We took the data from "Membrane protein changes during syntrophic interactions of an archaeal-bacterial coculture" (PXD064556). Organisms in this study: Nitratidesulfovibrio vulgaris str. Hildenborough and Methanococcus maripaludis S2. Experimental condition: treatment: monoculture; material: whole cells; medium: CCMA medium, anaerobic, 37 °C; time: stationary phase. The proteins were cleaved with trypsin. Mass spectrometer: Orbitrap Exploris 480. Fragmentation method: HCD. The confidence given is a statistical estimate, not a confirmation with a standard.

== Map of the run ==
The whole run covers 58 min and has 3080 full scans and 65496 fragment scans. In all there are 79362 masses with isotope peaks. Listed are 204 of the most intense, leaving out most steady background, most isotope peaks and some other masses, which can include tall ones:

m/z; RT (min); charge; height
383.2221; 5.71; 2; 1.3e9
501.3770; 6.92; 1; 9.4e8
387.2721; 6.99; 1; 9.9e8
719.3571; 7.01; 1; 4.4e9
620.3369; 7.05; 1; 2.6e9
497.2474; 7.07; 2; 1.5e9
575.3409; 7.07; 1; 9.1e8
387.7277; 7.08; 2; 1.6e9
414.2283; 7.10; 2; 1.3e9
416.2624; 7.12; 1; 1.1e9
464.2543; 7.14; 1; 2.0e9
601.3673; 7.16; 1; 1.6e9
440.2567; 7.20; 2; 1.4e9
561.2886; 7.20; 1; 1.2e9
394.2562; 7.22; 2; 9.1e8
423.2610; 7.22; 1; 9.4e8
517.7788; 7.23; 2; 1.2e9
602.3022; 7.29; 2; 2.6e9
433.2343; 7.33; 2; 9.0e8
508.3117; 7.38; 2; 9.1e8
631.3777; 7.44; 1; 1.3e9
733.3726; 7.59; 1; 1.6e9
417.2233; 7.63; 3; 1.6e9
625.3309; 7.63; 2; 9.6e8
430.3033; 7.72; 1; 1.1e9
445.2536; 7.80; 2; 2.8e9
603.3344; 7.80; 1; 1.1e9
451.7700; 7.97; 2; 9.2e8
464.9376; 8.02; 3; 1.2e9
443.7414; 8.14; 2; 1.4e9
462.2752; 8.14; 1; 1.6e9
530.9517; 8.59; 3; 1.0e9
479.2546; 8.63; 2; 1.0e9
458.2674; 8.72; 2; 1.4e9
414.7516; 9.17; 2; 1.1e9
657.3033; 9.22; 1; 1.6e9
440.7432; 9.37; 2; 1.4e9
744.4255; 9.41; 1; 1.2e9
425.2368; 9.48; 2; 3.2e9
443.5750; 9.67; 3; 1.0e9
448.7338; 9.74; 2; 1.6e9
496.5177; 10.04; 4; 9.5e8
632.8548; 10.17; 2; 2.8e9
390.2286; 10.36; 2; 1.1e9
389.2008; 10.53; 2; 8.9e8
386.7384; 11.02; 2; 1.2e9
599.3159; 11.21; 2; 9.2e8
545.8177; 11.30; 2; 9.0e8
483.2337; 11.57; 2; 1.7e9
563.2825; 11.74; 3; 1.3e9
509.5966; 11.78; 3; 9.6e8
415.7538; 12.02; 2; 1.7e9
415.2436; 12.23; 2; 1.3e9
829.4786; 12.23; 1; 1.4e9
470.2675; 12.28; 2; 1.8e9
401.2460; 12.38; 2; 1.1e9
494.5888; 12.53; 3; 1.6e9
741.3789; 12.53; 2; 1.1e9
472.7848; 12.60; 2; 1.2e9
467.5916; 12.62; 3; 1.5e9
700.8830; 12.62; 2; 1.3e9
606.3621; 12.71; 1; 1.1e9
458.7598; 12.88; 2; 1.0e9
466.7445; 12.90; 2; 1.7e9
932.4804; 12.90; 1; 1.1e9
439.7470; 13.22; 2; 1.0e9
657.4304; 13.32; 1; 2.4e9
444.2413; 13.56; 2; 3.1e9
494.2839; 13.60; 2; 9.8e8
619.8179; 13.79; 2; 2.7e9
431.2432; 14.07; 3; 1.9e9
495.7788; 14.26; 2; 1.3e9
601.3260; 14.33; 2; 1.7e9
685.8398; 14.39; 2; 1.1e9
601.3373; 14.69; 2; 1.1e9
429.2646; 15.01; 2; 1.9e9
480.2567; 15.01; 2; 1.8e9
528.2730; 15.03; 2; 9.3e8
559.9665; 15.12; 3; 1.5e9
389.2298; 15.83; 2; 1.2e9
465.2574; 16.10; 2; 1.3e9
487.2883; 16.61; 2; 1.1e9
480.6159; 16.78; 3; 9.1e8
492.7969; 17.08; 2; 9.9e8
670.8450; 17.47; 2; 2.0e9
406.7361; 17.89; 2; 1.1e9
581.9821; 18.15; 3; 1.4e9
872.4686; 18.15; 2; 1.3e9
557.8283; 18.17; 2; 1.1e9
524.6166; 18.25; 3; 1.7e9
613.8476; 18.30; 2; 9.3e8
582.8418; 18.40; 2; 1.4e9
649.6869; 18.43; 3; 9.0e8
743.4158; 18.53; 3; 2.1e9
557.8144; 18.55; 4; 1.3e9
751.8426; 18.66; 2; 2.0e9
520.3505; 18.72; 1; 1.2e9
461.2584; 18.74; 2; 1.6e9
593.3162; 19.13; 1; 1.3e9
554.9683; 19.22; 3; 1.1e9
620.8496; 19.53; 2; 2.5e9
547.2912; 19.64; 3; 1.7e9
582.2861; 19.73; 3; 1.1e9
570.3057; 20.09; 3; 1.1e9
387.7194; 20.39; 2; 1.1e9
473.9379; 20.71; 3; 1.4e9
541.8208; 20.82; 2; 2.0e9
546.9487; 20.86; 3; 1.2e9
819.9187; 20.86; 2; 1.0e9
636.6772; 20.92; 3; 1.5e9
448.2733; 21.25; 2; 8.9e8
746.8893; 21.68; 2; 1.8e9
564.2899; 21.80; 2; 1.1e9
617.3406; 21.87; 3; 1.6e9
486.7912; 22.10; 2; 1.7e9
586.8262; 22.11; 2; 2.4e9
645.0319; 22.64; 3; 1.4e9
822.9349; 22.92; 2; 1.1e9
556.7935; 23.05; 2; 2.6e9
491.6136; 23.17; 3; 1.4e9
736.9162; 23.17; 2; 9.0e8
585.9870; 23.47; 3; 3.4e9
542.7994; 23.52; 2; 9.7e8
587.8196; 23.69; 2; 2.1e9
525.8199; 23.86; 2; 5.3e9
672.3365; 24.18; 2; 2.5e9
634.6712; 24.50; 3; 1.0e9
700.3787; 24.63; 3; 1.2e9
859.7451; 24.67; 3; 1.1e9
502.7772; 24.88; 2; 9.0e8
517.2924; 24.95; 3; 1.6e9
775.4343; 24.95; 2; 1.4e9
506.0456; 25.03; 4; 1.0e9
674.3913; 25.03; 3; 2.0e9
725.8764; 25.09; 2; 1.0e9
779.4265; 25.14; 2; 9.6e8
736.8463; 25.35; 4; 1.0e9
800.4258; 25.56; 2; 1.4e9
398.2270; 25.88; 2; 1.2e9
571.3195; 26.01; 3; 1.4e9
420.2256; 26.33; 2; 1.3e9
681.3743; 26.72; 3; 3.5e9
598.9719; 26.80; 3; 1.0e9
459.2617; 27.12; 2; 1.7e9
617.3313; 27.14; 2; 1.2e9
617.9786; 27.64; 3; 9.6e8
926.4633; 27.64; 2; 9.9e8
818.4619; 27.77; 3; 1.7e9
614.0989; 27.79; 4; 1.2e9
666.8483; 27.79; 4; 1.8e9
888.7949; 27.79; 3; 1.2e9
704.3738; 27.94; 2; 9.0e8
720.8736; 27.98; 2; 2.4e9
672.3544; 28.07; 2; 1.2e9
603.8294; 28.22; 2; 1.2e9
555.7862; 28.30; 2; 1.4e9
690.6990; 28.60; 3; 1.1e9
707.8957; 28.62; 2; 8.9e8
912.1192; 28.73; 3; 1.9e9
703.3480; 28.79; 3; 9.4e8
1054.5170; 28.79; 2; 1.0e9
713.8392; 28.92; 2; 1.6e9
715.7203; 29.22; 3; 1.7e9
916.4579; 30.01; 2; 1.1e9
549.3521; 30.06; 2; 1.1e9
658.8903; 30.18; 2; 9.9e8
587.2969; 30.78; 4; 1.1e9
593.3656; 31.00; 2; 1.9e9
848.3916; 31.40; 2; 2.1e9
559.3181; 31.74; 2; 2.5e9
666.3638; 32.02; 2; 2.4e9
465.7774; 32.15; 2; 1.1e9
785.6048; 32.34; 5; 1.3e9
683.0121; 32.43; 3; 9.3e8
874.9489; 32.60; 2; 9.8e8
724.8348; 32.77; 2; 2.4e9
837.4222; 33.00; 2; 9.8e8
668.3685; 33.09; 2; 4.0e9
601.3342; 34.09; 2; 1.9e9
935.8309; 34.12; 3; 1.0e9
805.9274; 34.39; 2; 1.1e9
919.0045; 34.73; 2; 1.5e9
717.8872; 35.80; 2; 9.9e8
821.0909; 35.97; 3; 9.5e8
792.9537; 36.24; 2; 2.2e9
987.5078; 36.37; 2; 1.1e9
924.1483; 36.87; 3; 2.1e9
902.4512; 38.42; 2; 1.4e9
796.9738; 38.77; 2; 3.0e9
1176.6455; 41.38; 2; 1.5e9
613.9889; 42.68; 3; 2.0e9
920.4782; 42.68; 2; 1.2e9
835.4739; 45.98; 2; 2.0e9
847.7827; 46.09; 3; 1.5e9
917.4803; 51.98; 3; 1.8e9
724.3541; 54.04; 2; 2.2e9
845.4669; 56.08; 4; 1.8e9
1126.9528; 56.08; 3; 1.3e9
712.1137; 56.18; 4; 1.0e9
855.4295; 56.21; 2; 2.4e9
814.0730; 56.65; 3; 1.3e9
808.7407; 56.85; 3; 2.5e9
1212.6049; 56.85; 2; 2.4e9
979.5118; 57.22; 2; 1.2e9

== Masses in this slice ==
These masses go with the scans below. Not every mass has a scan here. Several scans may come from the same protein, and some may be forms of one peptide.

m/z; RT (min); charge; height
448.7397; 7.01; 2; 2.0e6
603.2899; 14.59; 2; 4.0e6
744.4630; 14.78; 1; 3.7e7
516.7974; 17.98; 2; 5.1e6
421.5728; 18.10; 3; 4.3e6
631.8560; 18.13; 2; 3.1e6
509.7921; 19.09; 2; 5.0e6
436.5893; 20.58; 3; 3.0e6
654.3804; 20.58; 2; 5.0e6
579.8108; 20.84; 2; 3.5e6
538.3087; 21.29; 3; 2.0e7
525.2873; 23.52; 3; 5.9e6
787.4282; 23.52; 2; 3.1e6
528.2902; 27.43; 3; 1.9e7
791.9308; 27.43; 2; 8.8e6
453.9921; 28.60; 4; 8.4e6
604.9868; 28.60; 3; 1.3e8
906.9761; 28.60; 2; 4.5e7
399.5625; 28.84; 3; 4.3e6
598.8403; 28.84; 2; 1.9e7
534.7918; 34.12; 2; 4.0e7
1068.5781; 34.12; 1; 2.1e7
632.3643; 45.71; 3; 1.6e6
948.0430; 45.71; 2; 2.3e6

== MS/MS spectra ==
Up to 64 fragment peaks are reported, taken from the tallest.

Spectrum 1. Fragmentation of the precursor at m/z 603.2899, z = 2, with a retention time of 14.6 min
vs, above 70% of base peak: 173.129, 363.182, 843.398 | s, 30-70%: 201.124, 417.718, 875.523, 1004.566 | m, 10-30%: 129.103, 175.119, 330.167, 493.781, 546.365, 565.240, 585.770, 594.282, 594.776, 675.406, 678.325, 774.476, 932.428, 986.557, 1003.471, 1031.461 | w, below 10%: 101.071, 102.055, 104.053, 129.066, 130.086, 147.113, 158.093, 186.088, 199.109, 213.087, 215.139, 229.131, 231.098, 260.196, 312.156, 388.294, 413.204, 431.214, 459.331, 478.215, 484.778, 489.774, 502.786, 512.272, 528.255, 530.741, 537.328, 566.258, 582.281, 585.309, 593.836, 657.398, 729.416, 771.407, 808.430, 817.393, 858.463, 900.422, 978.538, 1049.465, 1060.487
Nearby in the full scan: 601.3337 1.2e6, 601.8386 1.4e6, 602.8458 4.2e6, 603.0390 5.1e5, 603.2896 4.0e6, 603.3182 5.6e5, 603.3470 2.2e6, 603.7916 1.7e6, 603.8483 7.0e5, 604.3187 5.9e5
Matches: no confident match
A peptide near this m/z would explain some peaks: SIETVESAKLK (2+), giving y1 147.113, b2 201.124, y2 260.196, b3 330.167, y3 388.294, b4 431.214, y4 459.331, y6 675.406, y7 774.476, b8 817.393, y8 875.523, y9 1004.566

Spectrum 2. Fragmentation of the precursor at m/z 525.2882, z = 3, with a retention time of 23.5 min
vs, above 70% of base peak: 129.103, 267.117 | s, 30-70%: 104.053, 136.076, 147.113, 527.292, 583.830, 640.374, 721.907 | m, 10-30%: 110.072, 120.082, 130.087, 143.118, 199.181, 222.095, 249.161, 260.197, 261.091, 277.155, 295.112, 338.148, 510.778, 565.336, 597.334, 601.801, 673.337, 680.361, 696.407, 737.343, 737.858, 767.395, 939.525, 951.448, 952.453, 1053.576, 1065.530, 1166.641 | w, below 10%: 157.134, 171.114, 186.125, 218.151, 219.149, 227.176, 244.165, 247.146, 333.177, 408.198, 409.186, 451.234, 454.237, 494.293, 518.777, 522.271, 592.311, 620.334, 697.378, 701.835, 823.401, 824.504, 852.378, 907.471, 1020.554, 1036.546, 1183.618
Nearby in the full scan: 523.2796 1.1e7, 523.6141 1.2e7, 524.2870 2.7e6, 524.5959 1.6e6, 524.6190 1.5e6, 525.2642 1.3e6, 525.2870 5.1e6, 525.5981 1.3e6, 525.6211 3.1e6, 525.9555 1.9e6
Matches: {"MYLLNDKVAHELK": "99%"}
Assigned peaks:
| m/z | ion |
|---|---|
| 147.113 | y1 |
| 260.197 | y2 |
| 597.334 | y5 |
| 696.407 | y6 |
| 824.504 | y7 |
| 939.525 | y8 |
| 1053.576 | y9 |
| 527.292 | y9++ |
| 1166.641 | y10 |
| 583.830 | y10++ |
| 640.374 | y11++ |
| 721.907 | y12++ |
| 295.112 | b2 |
| 408.198 | b3 |
| 129.103 | y1-H2O |
| 130.087 | y1-NH3 |
| 1036.546 | y9-NH3 |
| 518.777 | y9-NH3++ |
| 267.117 | a2 |
| 143.118 | VA-CO internal |
| 171.114 | VA internal |
| 199.181 | LL-CO internal |
| 227.176 | LL internal |
| 249.161 | YL-CO internal |
| 277.155 | YL internal |
| 338.148 | AHE internal |
| 451.234 | AHEL internal |
| 104.053 | imm(M) |
| 110.072 | imm(H) |
| 136.076 | imm(Y) |

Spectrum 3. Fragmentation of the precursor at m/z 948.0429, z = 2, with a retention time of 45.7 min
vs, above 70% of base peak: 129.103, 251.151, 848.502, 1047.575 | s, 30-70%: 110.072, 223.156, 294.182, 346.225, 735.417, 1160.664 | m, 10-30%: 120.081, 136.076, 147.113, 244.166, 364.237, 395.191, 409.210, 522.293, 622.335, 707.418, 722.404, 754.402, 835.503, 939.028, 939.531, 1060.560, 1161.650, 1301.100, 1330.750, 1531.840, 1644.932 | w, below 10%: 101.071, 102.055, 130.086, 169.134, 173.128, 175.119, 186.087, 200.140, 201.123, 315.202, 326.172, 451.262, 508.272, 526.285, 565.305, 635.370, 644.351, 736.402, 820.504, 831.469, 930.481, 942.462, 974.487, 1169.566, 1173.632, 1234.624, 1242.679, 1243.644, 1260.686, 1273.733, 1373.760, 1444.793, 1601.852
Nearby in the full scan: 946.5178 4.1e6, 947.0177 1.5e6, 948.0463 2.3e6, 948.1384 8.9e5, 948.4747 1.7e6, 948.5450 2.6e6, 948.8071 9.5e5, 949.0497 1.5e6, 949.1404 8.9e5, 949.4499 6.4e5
Matches: {"HLLSNGIIPDLSILDFK": "99%"}
Assigned peaks:
| m/z | ion |
|---|---|
| 147.113 | y1 |
| 294.182 | y2 |
| 409.210 | y3 |
| 522.293 | y4 |
| 635.370 | y5 |
| 722.404 | y6 |
| 835.503 | y7 |
| 1047.575 | y9 |
| 1160.664 | y10 |
| 1273.733 | y11 |
| 1330.750 | y12 |
| 1444.793 | y13 |
| 1531.840 | y14 |
| 1644.932 | y15 |
| 251.151 | b2 |
| 364.237 | b3 |
| 451.262 | b4 |
| 565.305 | b5 |
| 622.335 | b6 |
| 735.417 | b7 |
| 848.502 | b8 |
| 1060.560 | b10 |
| 1260.686 | b12 |
| 1373.760 | b13 |
| 129.103 | y1-H2O |
| 130.086 | y1-NH3 |
| 346.225 | b3-H2O |
| 831.469 | b8-NH3 |
| 1242.679 | b12-H2O |
| 1243.644 | b12-NH3 |
| 223.156 | a2 |
| 707.418 | a7 |
| 820.504 | a8 |
| 939.028 | parent-H2O++ |
| 939.531 | parent-NH3++ |
| 173.128 | LS-CO internal |
| 201.123 | LS internal |
| 326.172 | IPD internal |
| 526.285 | PDLSI internal |
| 110.072 | imm(H) |
| 120.081 | imm(F) |

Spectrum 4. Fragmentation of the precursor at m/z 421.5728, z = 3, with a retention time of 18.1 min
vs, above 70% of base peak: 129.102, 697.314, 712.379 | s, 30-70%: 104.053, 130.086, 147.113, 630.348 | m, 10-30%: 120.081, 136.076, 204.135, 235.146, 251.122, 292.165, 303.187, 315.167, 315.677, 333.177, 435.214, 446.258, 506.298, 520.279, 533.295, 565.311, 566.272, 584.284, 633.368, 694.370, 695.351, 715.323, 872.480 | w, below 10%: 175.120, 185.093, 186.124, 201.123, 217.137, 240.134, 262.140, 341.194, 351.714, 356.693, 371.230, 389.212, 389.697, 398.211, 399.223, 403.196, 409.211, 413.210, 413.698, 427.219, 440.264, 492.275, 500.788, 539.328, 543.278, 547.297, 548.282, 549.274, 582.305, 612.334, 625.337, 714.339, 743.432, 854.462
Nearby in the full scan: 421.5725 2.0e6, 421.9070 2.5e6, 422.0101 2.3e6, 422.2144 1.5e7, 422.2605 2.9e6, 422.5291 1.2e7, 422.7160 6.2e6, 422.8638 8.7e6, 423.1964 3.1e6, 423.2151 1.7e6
Matches: {"VYKELPSIEGK": "99%"}
Assigned peaks:
| m/z | ion |
|---|---|
| 147.113 | y1 |
| 204.135 | y2 |
| 333.177 | y3 |
| 446.258 | y4 |
| 533.295 | y5 |
| 630.348 | y6 |
| 315.677 | y6++ |
| 743.432 | y7 |
| 872.480 | y8 |
| 500.788 | y9++ |
| 520.279 | b4 |
| 633.368 | b5 |
| 129.102 | y1-H2O |
| 130.086 | y1-NH3 |
| 186.124 | y2-H2O |
| 315.167 | y3-H2O |
| 612.334 | y6-H2O |
| 854.462 | y8-H2O |
| 492.275 | y9-NH3++ |
| 235.146 | a2 |
| 371.230 | KEL internal |
| 427.219 | ELPS internal |
| 136.076 | imm(Y) |

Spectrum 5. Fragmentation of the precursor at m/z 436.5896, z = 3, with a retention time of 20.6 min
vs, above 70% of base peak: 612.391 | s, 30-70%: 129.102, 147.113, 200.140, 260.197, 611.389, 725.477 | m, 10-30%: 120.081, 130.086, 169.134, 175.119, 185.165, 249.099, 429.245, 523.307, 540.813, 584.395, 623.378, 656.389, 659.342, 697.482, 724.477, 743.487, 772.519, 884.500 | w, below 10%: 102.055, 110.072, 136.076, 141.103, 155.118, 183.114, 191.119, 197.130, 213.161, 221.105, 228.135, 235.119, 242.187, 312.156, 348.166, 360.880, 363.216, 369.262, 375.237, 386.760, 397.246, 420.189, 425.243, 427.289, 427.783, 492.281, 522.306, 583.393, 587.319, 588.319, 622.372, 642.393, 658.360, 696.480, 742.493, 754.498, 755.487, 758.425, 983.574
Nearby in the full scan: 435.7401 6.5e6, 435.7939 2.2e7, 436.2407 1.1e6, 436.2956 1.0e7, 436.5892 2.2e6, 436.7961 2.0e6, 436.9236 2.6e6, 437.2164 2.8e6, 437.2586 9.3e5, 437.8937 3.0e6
Matches: {"NIPVDIPHKFK": "99%"}
Assigned peaks:
| m/z | ion |
|---|---|
| 147.113 | y1 |
| 656.389 | y5 |
| 884.500 | y7 |
| 983.574 | y8 |
| 492.281 | y8++ |
| 540.813 | y9++ |
| 360.880 | y9+++ |
| 228.135 | b2 |
| 129.102 | y1-H2O |
| 130.086 | y1-NH3 |
| 200.140 | a2 |
| 312.156 | PVD internal |
| 363.216 | PHK internal |
| 425.243 | IPVD internal |
| 110.072 | imm(H) |
| 120.081 | imm(F) |

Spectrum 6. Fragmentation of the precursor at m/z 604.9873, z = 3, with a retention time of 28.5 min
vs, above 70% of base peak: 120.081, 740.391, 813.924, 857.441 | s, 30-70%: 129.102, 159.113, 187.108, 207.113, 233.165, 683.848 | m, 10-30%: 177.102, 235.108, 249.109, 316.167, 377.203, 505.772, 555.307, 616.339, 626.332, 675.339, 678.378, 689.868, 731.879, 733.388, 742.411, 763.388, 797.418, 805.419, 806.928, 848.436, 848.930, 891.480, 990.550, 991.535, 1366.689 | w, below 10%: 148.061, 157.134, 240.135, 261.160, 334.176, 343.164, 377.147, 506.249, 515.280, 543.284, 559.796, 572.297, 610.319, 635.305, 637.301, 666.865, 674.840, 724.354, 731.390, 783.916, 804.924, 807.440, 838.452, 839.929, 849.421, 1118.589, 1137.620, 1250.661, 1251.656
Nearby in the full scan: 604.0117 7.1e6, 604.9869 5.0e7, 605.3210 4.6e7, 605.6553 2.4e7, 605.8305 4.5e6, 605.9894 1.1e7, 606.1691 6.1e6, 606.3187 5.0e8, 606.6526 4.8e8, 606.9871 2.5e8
Matches: {"VSFIDNFVKKEEKTE": "99%"}
Assigned peaks:
| m/z | ion |
|---|---|
| 148.061 | y1 |
| 249.109 | y2 |
| 377.203 | y3 |
| 506.249 | y4 |
| 763.388 | y6 |
| 891.480 | y7 |
| 990.550 | y8 |
| 1137.620 | y9 |
| 1251.656 | y10 |
| 626.332 | y10++ |
| 1366.689 | y11 |
| 683.848 | y11++ |
| 740.391 | y12++ |
| 813.924 | y13++ |
| 857.441 | y14++ |
| 187.108 | b2 |
| 334.176 | b3 |
| 674.840 | y11-H2O++ |
| 675.339 | y11-NH3++ |
| 731.390 | y12-H2O++ |
| 731.879 | y12-NH3++ |
| 804.924 | y13-H2O++ |
| 805.419 | y13-NH3++ |
| 848.436 | y14-H2O++ |
| 848.930 | y14-NH3++ |
| 316.167 | b3-H2O |
| 159.113 | a2 |
| 207.113 | SF-CO internal |
| 233.165 | FI-CO internal |
| 235.108 | SF internal |
| 261.160 | FI internal |
| 343.164 | IDN internal |
| 377.147 | DNF internal |
| 515.280 | KKEE internal |
| 120.081 | imm(F) |

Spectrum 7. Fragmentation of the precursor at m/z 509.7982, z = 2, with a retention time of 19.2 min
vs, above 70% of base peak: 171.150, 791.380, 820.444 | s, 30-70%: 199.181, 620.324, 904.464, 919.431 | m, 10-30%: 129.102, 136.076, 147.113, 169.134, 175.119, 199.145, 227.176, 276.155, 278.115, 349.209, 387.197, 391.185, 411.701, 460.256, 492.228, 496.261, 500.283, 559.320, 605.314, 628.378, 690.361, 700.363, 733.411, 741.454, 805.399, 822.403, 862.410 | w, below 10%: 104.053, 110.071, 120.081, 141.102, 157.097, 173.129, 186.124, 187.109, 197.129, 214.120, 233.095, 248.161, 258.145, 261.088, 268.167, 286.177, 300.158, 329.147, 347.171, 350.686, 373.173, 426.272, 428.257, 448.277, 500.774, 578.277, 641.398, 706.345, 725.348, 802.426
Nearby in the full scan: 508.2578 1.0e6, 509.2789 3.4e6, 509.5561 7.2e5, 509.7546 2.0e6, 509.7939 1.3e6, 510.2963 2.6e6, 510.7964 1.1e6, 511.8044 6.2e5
Matches: {"VVSIGDVTTK": "90%"}
Assigned peaks:
| m/z | ion |
|---|---|
| 147.113 | y1 |
| 248.161 | y2 |
| 349.209 | y3 |
| 448.277 | y4 |
| 620.324 | y6 |
| 733.411 | y7 |
| 820.444 | y8 |
| 460.256 | y9++ |
| 199.145 | b2 |
| 286.177 | b3 |
| 129.102 | y1-H2O |
| 802.426 | y8-H2O |
| 268.167 | b3-H2O |
| 171.150 | a2 |
| 258.145 | SIG internal |
| 373.173 | SIGD internal |
Likely co-fragmented peptide: VGGDMVLGDR (2+), giving b2 157.097, y1 175.119, b3 214.120, b4 329.147, y3 347.171, y5 559.320, y6 690.361, y8 862.410, y9 919.431

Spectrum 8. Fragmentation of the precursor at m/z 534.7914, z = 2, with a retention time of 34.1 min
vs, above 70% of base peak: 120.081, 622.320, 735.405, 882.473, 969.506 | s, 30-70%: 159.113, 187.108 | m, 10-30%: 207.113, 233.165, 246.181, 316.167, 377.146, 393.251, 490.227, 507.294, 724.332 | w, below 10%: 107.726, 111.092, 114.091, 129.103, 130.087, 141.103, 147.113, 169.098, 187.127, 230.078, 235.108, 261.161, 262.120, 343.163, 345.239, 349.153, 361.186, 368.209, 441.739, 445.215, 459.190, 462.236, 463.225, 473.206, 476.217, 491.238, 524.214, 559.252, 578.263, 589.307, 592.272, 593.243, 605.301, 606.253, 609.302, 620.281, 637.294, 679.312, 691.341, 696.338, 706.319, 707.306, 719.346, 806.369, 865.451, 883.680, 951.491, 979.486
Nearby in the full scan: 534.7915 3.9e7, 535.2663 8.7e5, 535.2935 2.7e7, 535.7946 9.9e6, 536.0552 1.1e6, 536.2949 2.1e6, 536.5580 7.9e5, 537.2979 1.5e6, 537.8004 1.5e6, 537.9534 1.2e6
Compared with scan 6, the neutral mass is about 744.37 Da lighter. Shared peaks include scan 6's b2. Moved by the same mass: that scan's y7 to 147.113 (y1 here), y8 to 246.181 (y2 here), y9 to 393.251 (y3 here), y10 to 507.294 (y4 here), y11 to 622.320 (y5 here).
Matches: {"VSFIDNFVK": "99%"}
Assigned peaks:
| m/z | ion |
|---|---|
| 147.113 | y1 |
| 246.181 | y2 |
| 393.251 | y3 |
| 507.294 | y4 |
| 622.320 | y5 |
| 735.405 | y6 |
| 368.209 | y6++ |
| 882.473 | y7 |
| 441.739 | y7++ |
| 969.506 | y8 |
| 187.108 | b2 |
| 129.103 | y1-H2O |
| 130.087 | y1-NH3 |
| 865.451 | y7-NH3 |
| 951.491 | y8-H2O |
| 169.098 | b2-H2O |
| 316.167 | b3-H2O |
| 806.369 | b7-NH3 |
| 159.113 | a2 |
| 207.113 | SF-CO internal |
| 230.078 | DN internal |
| 233.165 | FI-CO internal |
| 235.108 | SF internal |
| 261.161 | FI internal |
| 262.120 | NF internal |
| 343.163 | IDN internal |
| 361.186 | NFV internal |
| 377.146 | DNF internal |
| 476.217 | DNFV internal |
| 490.227 | FIDN internal |
| 120.081 | imm(F) |

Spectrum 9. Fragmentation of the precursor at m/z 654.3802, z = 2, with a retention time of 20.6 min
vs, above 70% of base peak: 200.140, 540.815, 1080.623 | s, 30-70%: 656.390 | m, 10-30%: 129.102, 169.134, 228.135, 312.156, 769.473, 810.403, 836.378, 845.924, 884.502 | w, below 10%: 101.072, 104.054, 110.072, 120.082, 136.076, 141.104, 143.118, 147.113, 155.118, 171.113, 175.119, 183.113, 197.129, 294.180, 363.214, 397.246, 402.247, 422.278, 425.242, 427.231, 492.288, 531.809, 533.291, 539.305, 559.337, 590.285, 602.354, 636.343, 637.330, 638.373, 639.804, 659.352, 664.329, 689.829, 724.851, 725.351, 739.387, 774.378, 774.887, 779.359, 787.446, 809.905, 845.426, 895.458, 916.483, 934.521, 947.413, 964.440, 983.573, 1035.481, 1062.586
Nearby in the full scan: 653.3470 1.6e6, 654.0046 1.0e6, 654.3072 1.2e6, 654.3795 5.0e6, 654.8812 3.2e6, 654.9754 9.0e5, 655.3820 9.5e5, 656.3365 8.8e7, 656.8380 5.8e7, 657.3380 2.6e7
The same neutral mass as scan 5, in a different charge state and at about the same time. The peaks in common include that scan's b2, y1, y5, y7, y8, y8++ and y9++.
Matches: {"NIPVDIPHKFK": "99%"}
Assigned peaks:
| m/z | ion |
|---|---|
| 147.113 | y1 |
| 294.180 | y2 |
| 422.278 | y3 |
| 559.337 | y4 |
| 656.390 | y5 |
| 769.473 | y6 |
| 884.502 | y7 |
| 983.573 | y8 |
| 492.288 | y8++ |
| 1080.623 | y9 |
| 540.815 | y9++ |
| 228.135 | b2 |
| 129.102 | y1-H2O |
| 531.809 | y9-H2O++ |
| 200.140 | a2 |
| 169.134 | PV-CO internal |
| 197.129 | PV internal |
| 312.156 | PVD internal |
| 363.214 | PHK internal |
| 425.242 | IPVD internal |
| 659.352 | PVDIPH internal |
| 110.072 | imm(H) |
| 120.082 | imm(F) |

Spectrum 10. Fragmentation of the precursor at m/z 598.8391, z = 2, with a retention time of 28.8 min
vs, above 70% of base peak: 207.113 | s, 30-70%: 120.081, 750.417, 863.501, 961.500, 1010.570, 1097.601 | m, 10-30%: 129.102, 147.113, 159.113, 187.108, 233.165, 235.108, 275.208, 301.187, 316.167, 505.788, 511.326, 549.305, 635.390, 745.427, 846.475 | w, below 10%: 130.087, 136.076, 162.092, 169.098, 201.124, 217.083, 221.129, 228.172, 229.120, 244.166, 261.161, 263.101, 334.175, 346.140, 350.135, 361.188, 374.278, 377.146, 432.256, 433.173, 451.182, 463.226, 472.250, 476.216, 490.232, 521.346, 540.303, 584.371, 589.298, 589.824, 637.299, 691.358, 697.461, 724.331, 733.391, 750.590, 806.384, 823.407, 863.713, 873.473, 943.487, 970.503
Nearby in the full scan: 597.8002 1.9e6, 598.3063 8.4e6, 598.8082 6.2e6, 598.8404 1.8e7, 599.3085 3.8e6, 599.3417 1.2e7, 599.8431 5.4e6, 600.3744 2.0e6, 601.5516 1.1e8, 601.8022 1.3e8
Relative to scan 8, the neutral mass is about 128.10 Da heavier. Recurring here: scan 8's b2 and y1. Shifted by that mass: that scan's y2 to 374.278 (y3 here), y3 to 521.346 (y4 here), y4 to 635.390 (y5 here), y5 to 750.417 (y6 here), y6 to 863.501 (y7 here).
Matches: {"VSFIDNFVKK": "99%"}
Assigned peaks:
| m/z | ion |
|---|---|
| 147.113 | y1 |
| 275.208 | y2 |
| 374.278 | y3 |
| 521.346 | y4 |
| 635.390 | y5 |
| 750.417 | y6 |
| 863.501 | y7 |
| 432.256 | y7++ |
| 1010.570 | y8 |
| 505.788 | y8++ |
| 1097.601 | y9 |
| 549.305 | y9++ |
| 187.108 | b2 |
| 334.175 | b3 |
| 823.407 | b7 |
| 129.102 | y1-H2O |
| 130.087 | y1-NH3 |
| 733.391 | y6-NH3 |
| 846.475 | y7-NH3 |
| 540.303 | y9-H2O++ |
| 169.098 | b2-H2O |
| 316.167 | b3-H2O |
| 159.113 | a2 |
| 201.124 | ID-CO internal |
| 228.172 | VK internal |
| 229.120 | ID internal |
| 233.165 | FI-CO internal |
| 261.161 | FI internal |
| 361.188 | NFV internal |
| 377.146 | DNF internal |
| 476.216 | DNFV internal |
| 490.232 | FIDN internal |
| 120.081 | imm(F) |
Likely co-fragmented peptide: SFDTFSPIGPK (2+), giving b2 235.108, y2 244.166, y3 301.187, b3 350.135, b4 451.182, y5 511.326, y7 745.427, y9 961.500

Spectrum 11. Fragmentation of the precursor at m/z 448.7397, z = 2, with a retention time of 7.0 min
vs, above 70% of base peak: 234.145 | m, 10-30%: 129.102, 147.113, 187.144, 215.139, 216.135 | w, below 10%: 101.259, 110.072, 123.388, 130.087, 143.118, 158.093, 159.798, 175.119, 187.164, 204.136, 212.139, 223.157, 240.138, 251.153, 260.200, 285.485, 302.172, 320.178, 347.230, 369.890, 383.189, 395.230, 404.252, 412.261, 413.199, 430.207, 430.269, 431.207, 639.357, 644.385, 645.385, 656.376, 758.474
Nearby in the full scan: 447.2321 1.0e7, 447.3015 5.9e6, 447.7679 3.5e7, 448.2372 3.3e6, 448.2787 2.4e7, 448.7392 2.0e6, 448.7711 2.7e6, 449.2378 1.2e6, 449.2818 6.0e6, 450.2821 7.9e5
Matches: unknown

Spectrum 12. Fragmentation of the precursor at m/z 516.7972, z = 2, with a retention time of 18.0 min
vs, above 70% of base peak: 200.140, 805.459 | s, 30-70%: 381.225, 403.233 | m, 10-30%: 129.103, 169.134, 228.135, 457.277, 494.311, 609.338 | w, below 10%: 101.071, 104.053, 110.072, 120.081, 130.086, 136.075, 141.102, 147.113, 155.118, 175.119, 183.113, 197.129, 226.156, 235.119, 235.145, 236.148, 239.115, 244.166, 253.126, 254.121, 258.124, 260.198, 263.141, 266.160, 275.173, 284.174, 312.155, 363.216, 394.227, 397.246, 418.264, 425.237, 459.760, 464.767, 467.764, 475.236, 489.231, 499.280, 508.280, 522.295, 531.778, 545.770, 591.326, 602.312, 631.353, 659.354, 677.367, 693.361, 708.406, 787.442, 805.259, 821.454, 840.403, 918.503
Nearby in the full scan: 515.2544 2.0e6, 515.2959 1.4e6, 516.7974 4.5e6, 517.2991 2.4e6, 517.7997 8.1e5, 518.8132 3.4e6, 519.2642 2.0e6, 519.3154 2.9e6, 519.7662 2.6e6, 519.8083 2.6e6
Against scan 9, the neutral mass is about 275.17 Da lighter. Recurring here: that scan's b2 and y1. Moved by the same mass: that scan's y4 to 284.174 (y2 here), y5 to 381.225 (y3 here), y6 to 494.311 (y4 here), y7 to 609.338 (y5 here), y8 to 708.406 (y6 here).
Matches: {"NIPVDIPHK": "99%"}
Assigned peaks:
| m/z | ion |
|---|---|
| 147.113 | y1 |
| 284.174 | y2 |
| 381.225 | y3 |
| 494.311 | y4 |
| 609.338 | y5 |
| 708.406 | y6 |
| 805.459 | y7 |
| 403.233 | y7++ |
| 228.135 | b2 |
| 129.103 | y1-H2O |
| 130.086 | y1-NH3 |
| 266.160 | y2-H2O |
| 363.216 | y3-H2O |
| 591.326 | y5-H2O |
| 787.442 | y7-H2O |
| 394.227 | y7-H2O++ |
| 200.140 | a2 |
| 508.280 | parent-NH3++ |
| 169.134 | PV-CO internal |
| 197.129 | PV internal |
| 235.119 | PH internal |
| 312.155 | PVD internal |
| 425.237 | IPVD internal |
| 522.295 | PVDIP internal |
| 659.354 | PVDIPH internal |
| 110.072 | imm(H) |

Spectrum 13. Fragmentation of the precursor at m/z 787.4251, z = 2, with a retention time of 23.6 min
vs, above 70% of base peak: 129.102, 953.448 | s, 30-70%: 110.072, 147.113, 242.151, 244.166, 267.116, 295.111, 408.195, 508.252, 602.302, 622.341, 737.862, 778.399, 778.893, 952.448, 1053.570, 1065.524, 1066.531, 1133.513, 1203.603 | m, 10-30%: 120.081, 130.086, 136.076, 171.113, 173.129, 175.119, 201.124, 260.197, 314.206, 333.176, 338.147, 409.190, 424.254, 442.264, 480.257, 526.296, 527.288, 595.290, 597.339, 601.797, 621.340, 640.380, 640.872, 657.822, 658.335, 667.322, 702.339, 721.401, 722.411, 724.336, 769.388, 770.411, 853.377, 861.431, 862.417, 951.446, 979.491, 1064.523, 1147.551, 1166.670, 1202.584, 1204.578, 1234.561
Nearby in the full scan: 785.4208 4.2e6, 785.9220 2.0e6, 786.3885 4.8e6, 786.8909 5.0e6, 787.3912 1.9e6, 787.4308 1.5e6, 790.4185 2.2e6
The same neutral mass as scan 2, in a different charge state and at about the same time. Recurring here: that scan's b2, b3, y1, y2, y5, y9 and y9++.
Matches: {"MYLLNDKVAHELK": "99%"}
Assigned peaks:
| m/z | ion |
|---|---|
| 147.113 | y1 |
| 260.197 | y2 |
| 526.296 | y4 |
| 597.339 | y5 |
| 1053.570 | y9 |
| 527.288 | y9++ |
| 295.111 | b2 |
| 408.195 | b3 |
| 129.102 | y1-H2O |
| 130.086 | y1-NH3 |
| 480.257 | b8-H2O++ |
| 267.116 | a2 |
| 338.147 | AHE internal |
| 110.072 | imm(H) |
| 136.076 | imm(Y) |
Likely co-fragmented peptide: VAAEHIVEEFNGEK (2+), giving b2 171.113, b3 242.151, y3 333.176, b5 508.252, b6 621.340, y8 951.446, y9 1064.523

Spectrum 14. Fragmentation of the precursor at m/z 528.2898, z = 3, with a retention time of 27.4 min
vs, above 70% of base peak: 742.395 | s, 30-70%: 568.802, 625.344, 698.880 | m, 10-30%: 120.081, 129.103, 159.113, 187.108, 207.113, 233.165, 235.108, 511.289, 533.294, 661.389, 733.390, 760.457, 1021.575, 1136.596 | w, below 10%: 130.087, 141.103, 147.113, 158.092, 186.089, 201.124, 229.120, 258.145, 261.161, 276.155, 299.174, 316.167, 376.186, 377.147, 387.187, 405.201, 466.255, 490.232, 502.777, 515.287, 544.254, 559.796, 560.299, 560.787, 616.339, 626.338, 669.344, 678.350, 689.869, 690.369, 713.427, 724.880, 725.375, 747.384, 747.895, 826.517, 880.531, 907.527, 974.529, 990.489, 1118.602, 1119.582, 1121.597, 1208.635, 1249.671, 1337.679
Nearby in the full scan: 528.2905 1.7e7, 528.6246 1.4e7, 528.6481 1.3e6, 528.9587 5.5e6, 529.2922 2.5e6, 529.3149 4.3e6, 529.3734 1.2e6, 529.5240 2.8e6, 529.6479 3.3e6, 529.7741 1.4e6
Relative to scan 6, the neutral mass is about 230.09 Da lighter. Shared peaks include that scan's b2. Moved by the same mass: scan 6's y3 to 147.113 (y1 here), y4 to 276.155 (y2 here), y6 to 533.294 (y4 here), y7 to 661.389 (y5 here), y8 to 760.457 (y6 here).
Matches: {"VSFIDNFVKKEEK": "99%"}
Assigned peaks:
| m/z | ion |
|---|---|
| 147.113 | y1 |
| 276.155 | y2 |
| 405.201 | y3 |
| 533.294 | y4 |
| 661.389 | y5 |
| 760.457 | y6 |
| 907.527 | y7 |
| 1021.575 | y8 |
| 511.289 | y8++ |
| 1136.596 | y9 |
| 568.802 | y9++ |
| 1249.671 | y10 |
| 625.344 | y10++ |
| 698.880 | y11++ |
| 466.255 | y11+++ |
| 742.395 | y12++ |
| 187.108 | b2 |
| 129.103 | y1-H2O |
| 130.087 | y1-NH3 |
| 258.145 | y2-H2O |
| 387.187 | y3-H2O |
| 515.287 | y4-H2O |
| 502.777 | y8-NH3++ |
| 559.796 | y9-H2O++ |
| 616.339 | y10-H2O++ |
| 689.869 | y11-H2O++ |
| 690.369 | y11-NH3++ |
| 733.390 | y12-H2O++ |
| 316.167 | b3-H2O |
| 159.113 | a2 |
| 201.124 | ID-CO internal |
| 207.113 | SF-CO internal |
| 229.120 | ID internal |
| 233.165 | FI-CO internal |
| 235.108 | SF internal |
| 261.161 | FI internal |
| 376.186 | FID internal |
| 377.147 | DNF internal |
| 490.232 | FIDN internal |
| 120.081 | imm(F) |

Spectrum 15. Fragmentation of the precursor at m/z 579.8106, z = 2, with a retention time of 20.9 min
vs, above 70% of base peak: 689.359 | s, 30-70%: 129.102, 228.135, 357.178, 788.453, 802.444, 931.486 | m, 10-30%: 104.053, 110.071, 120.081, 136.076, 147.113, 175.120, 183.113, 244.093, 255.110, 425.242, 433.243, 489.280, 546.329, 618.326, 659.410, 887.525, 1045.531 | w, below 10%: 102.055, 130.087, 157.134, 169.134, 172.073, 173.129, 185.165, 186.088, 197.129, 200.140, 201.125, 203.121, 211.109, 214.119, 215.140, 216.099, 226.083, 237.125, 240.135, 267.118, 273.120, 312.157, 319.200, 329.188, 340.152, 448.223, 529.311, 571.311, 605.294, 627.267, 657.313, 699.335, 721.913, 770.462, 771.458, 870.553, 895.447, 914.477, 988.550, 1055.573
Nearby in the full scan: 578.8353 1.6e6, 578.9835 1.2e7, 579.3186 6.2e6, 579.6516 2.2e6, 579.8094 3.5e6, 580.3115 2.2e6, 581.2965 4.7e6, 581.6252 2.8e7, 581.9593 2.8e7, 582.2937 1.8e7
Matches: {"INEIAESLNR": "99%"}
Assigned peaks:
| m/z | ion |
|---|---|
| 175.120 | y1 |
| 489.280 | y4 |
| 618.326 | y5 |
| 689.359 | y6 |
| 802.444 | y7 |
| 931.486 | y8 |
| 1045.531 | y9 |
| 228.135 | b2 |
| 357.178 | b3 |
| 211.109 | b2-NH3 |
| 340.152 | b3-NH3 |
| 200.140 | a2 |
| 173.129 | SL-CO internal |
| 183.113 | SL-H2O internal |
| 201.125 | SL internal |
| 216.099 | NE-CO internal |
| 226.083 | NE-H2O internal |
| 244.093 | NE internal |
| 102.055 | imm(E) |
Likely co-fragmented peptide: NGTVELLNTAK (2+), giving y1 147.113, b2 172.073, b3 273.120, y3 319.200, y4 433.243, y5 546.329, y6 659.410, y7 788.453, y8 887.525

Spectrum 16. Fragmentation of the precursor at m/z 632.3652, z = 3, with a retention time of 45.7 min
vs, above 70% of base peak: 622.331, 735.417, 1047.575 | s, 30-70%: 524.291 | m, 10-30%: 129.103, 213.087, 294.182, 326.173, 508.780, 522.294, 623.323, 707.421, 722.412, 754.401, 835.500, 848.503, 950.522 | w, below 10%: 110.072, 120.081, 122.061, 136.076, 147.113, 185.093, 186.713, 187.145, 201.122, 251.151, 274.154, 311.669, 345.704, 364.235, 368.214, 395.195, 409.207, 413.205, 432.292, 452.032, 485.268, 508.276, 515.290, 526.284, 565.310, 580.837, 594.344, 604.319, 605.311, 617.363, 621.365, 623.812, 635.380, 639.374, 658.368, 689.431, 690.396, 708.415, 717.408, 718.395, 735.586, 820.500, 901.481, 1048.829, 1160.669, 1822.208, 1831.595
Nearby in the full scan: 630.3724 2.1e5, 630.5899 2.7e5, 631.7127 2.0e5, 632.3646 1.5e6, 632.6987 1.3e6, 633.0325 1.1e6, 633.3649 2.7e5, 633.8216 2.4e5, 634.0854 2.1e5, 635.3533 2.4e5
Same neutral mass as scan 3, at another charge and at about the same time. The peaks in common include scan 3's y2, y3, y4, y5, y6, y7, y9 and y10.
Matches: {"HLLSNGIIPDLSILDFK": "99%"}
Assigned peaks:
| m/z | ion |
|---|---|
| 147.113 | y1 |
| 294.182 | y2 |
| 409.207 | y3 |
| 522.294 | y4 |
| 635.380 | y5 |
| 722.412 | y6 |
| 835.500 | y7 |
| 950.522 | y8 |
| 1047.575 | y9 |
| 524.291 | y9++ |
| 1160.669 | y10 |
| 580.837 | y10++ |
| 251.151 | b2 |
| 364.235 | b3 |
| 565.310 | b5 |
| 622.331 | b6 |
| 311.669 | b6++ |
| 735.417 | b7 |
| 368.214 | b7++ |
| 848.503 | b8 |
| 129.103 | y1-H2O |
| 617.363 | y5-H2O |
| 515.290 | y9-H2O++ |
| 274.154 | b5-H2O++ |
| 604.319 | b6-H2O |
| 605.311 | b6-NH3 |
| 717.408 | b7-H2O |
| 718.395 | b7-NH3 |
| 707.421 | a7 |
| 185.093 | PD-CO internal |
| 201.122 | LS internal |
| 213.087 | PD internal |
| 326.173 | IPD internal |
| 413.205 | PDLS internal |
| 639.374 | PDLSIL internal |
| 110.072 | imm(H) |
| 120.081 | imm(F) |

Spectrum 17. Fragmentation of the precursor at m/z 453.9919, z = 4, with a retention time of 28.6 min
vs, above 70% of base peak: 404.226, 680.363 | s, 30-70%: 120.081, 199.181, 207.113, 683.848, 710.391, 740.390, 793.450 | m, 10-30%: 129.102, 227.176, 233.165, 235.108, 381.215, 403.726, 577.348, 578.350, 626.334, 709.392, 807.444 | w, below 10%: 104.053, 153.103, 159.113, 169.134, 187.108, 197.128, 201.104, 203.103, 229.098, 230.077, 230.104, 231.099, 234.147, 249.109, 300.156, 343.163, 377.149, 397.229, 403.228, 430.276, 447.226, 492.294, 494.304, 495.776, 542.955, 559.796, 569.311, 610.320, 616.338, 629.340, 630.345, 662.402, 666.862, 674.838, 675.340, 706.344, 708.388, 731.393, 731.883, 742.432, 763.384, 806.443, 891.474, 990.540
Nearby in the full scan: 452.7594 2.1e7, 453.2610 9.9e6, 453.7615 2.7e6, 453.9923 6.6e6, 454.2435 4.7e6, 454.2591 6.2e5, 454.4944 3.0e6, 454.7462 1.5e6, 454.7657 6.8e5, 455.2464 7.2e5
The same neutral mass as scan 6, at another charge and at about the same time. Recurring here: that scan's b2, y2, y6, y7, y8, y10++, y11++ and y12++.
Matches: {"VSFIDNFVKKEEKTE": "99%"}
Assigned peaks:
| m/z | ion |
|---|---|
| 249.109 | y2 |
| 763.384 | y6 |
| 891.474 | y7 |
| 990.540 | y8 |
| 495.776 | y8++ |
| 569.311 | y9++ |
| 626.334 | y10++ |
| 683.848 | y11++ |
| 740.390 | y12++ |
| 542.955 | y13+++ |
| 187.108 | b2 |
| 231.099 | y2-H2O |
| 674.838 | y11-H2O++ |
| 675.340 | y11-NH3++ |
| 731.883 | y12-NH3++ |
| 159.113 | a2 |
| 343.163 | IDN internal |
| 377.149 | DNF internal |
| 120.081 | imm(F) |

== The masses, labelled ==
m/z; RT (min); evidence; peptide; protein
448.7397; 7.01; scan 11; unknown; -
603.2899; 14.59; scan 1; unknown; -
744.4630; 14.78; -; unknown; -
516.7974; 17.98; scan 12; NIPVDIPHK; MMP0442
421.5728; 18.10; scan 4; VYKELPSIEGK; MMP0442
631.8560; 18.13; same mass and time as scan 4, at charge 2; VYKELPSIEGK; MMP0442
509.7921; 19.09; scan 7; VVSIGDVTTK; MMP0442 (or a close relative)
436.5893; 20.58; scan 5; NIPVDIPHKFK; MMP0442
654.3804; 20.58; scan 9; NIPVDIPHKFK; MMP0442
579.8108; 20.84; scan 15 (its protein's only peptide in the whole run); INEIAESLNR; Predicted archaeal transcriptional regulator (Q6LYT1) (rests on one peptide)
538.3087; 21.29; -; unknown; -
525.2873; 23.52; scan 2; MYLLNDKVAHELK; MMP0442
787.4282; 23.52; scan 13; MYLLNDKVAHELK; MMP0442
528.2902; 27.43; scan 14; VSFIDNFVKKEEK; slyD
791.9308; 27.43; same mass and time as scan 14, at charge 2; VSFIDNFVKKEEK; slyD
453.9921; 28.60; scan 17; VSFIDNFVKKEEKTE; slyD
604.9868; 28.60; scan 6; VSFIDNFVKKEEKTE; slyD
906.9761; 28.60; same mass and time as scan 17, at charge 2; VSFIDNFVKKEEKTE; slyD
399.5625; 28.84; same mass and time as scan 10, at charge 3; VSFIDNFVKK; slyD
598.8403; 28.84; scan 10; VSFIDNFVKK; slyD
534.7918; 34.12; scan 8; VSFIDNFVK; slyD
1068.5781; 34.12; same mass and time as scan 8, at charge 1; VSFIDNFVK; slyD
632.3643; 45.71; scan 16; HLLSNGIIPDLSILDFK; MMP0442
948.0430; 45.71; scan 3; HLLSNGIIPDLSILDFK; MMP0442

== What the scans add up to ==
- Scans 2, 3, 4, 5, 7, 9, 12, 13 and 16: 6 peptides of GTP-dependent dephospho-CoA kinase (MMP0442, Q6M030). These scans cover residues 1-13, 19-56 and 60-70 of its 158 residues. 1 of the peptides could also come from a close relative.
- Scans 6, 8, 10, 14 and 17: 4 peptides of peptidylprolyl isomerase (slyD, Q6LZQ2). These scans cover residues 214-228 of its 228 residues.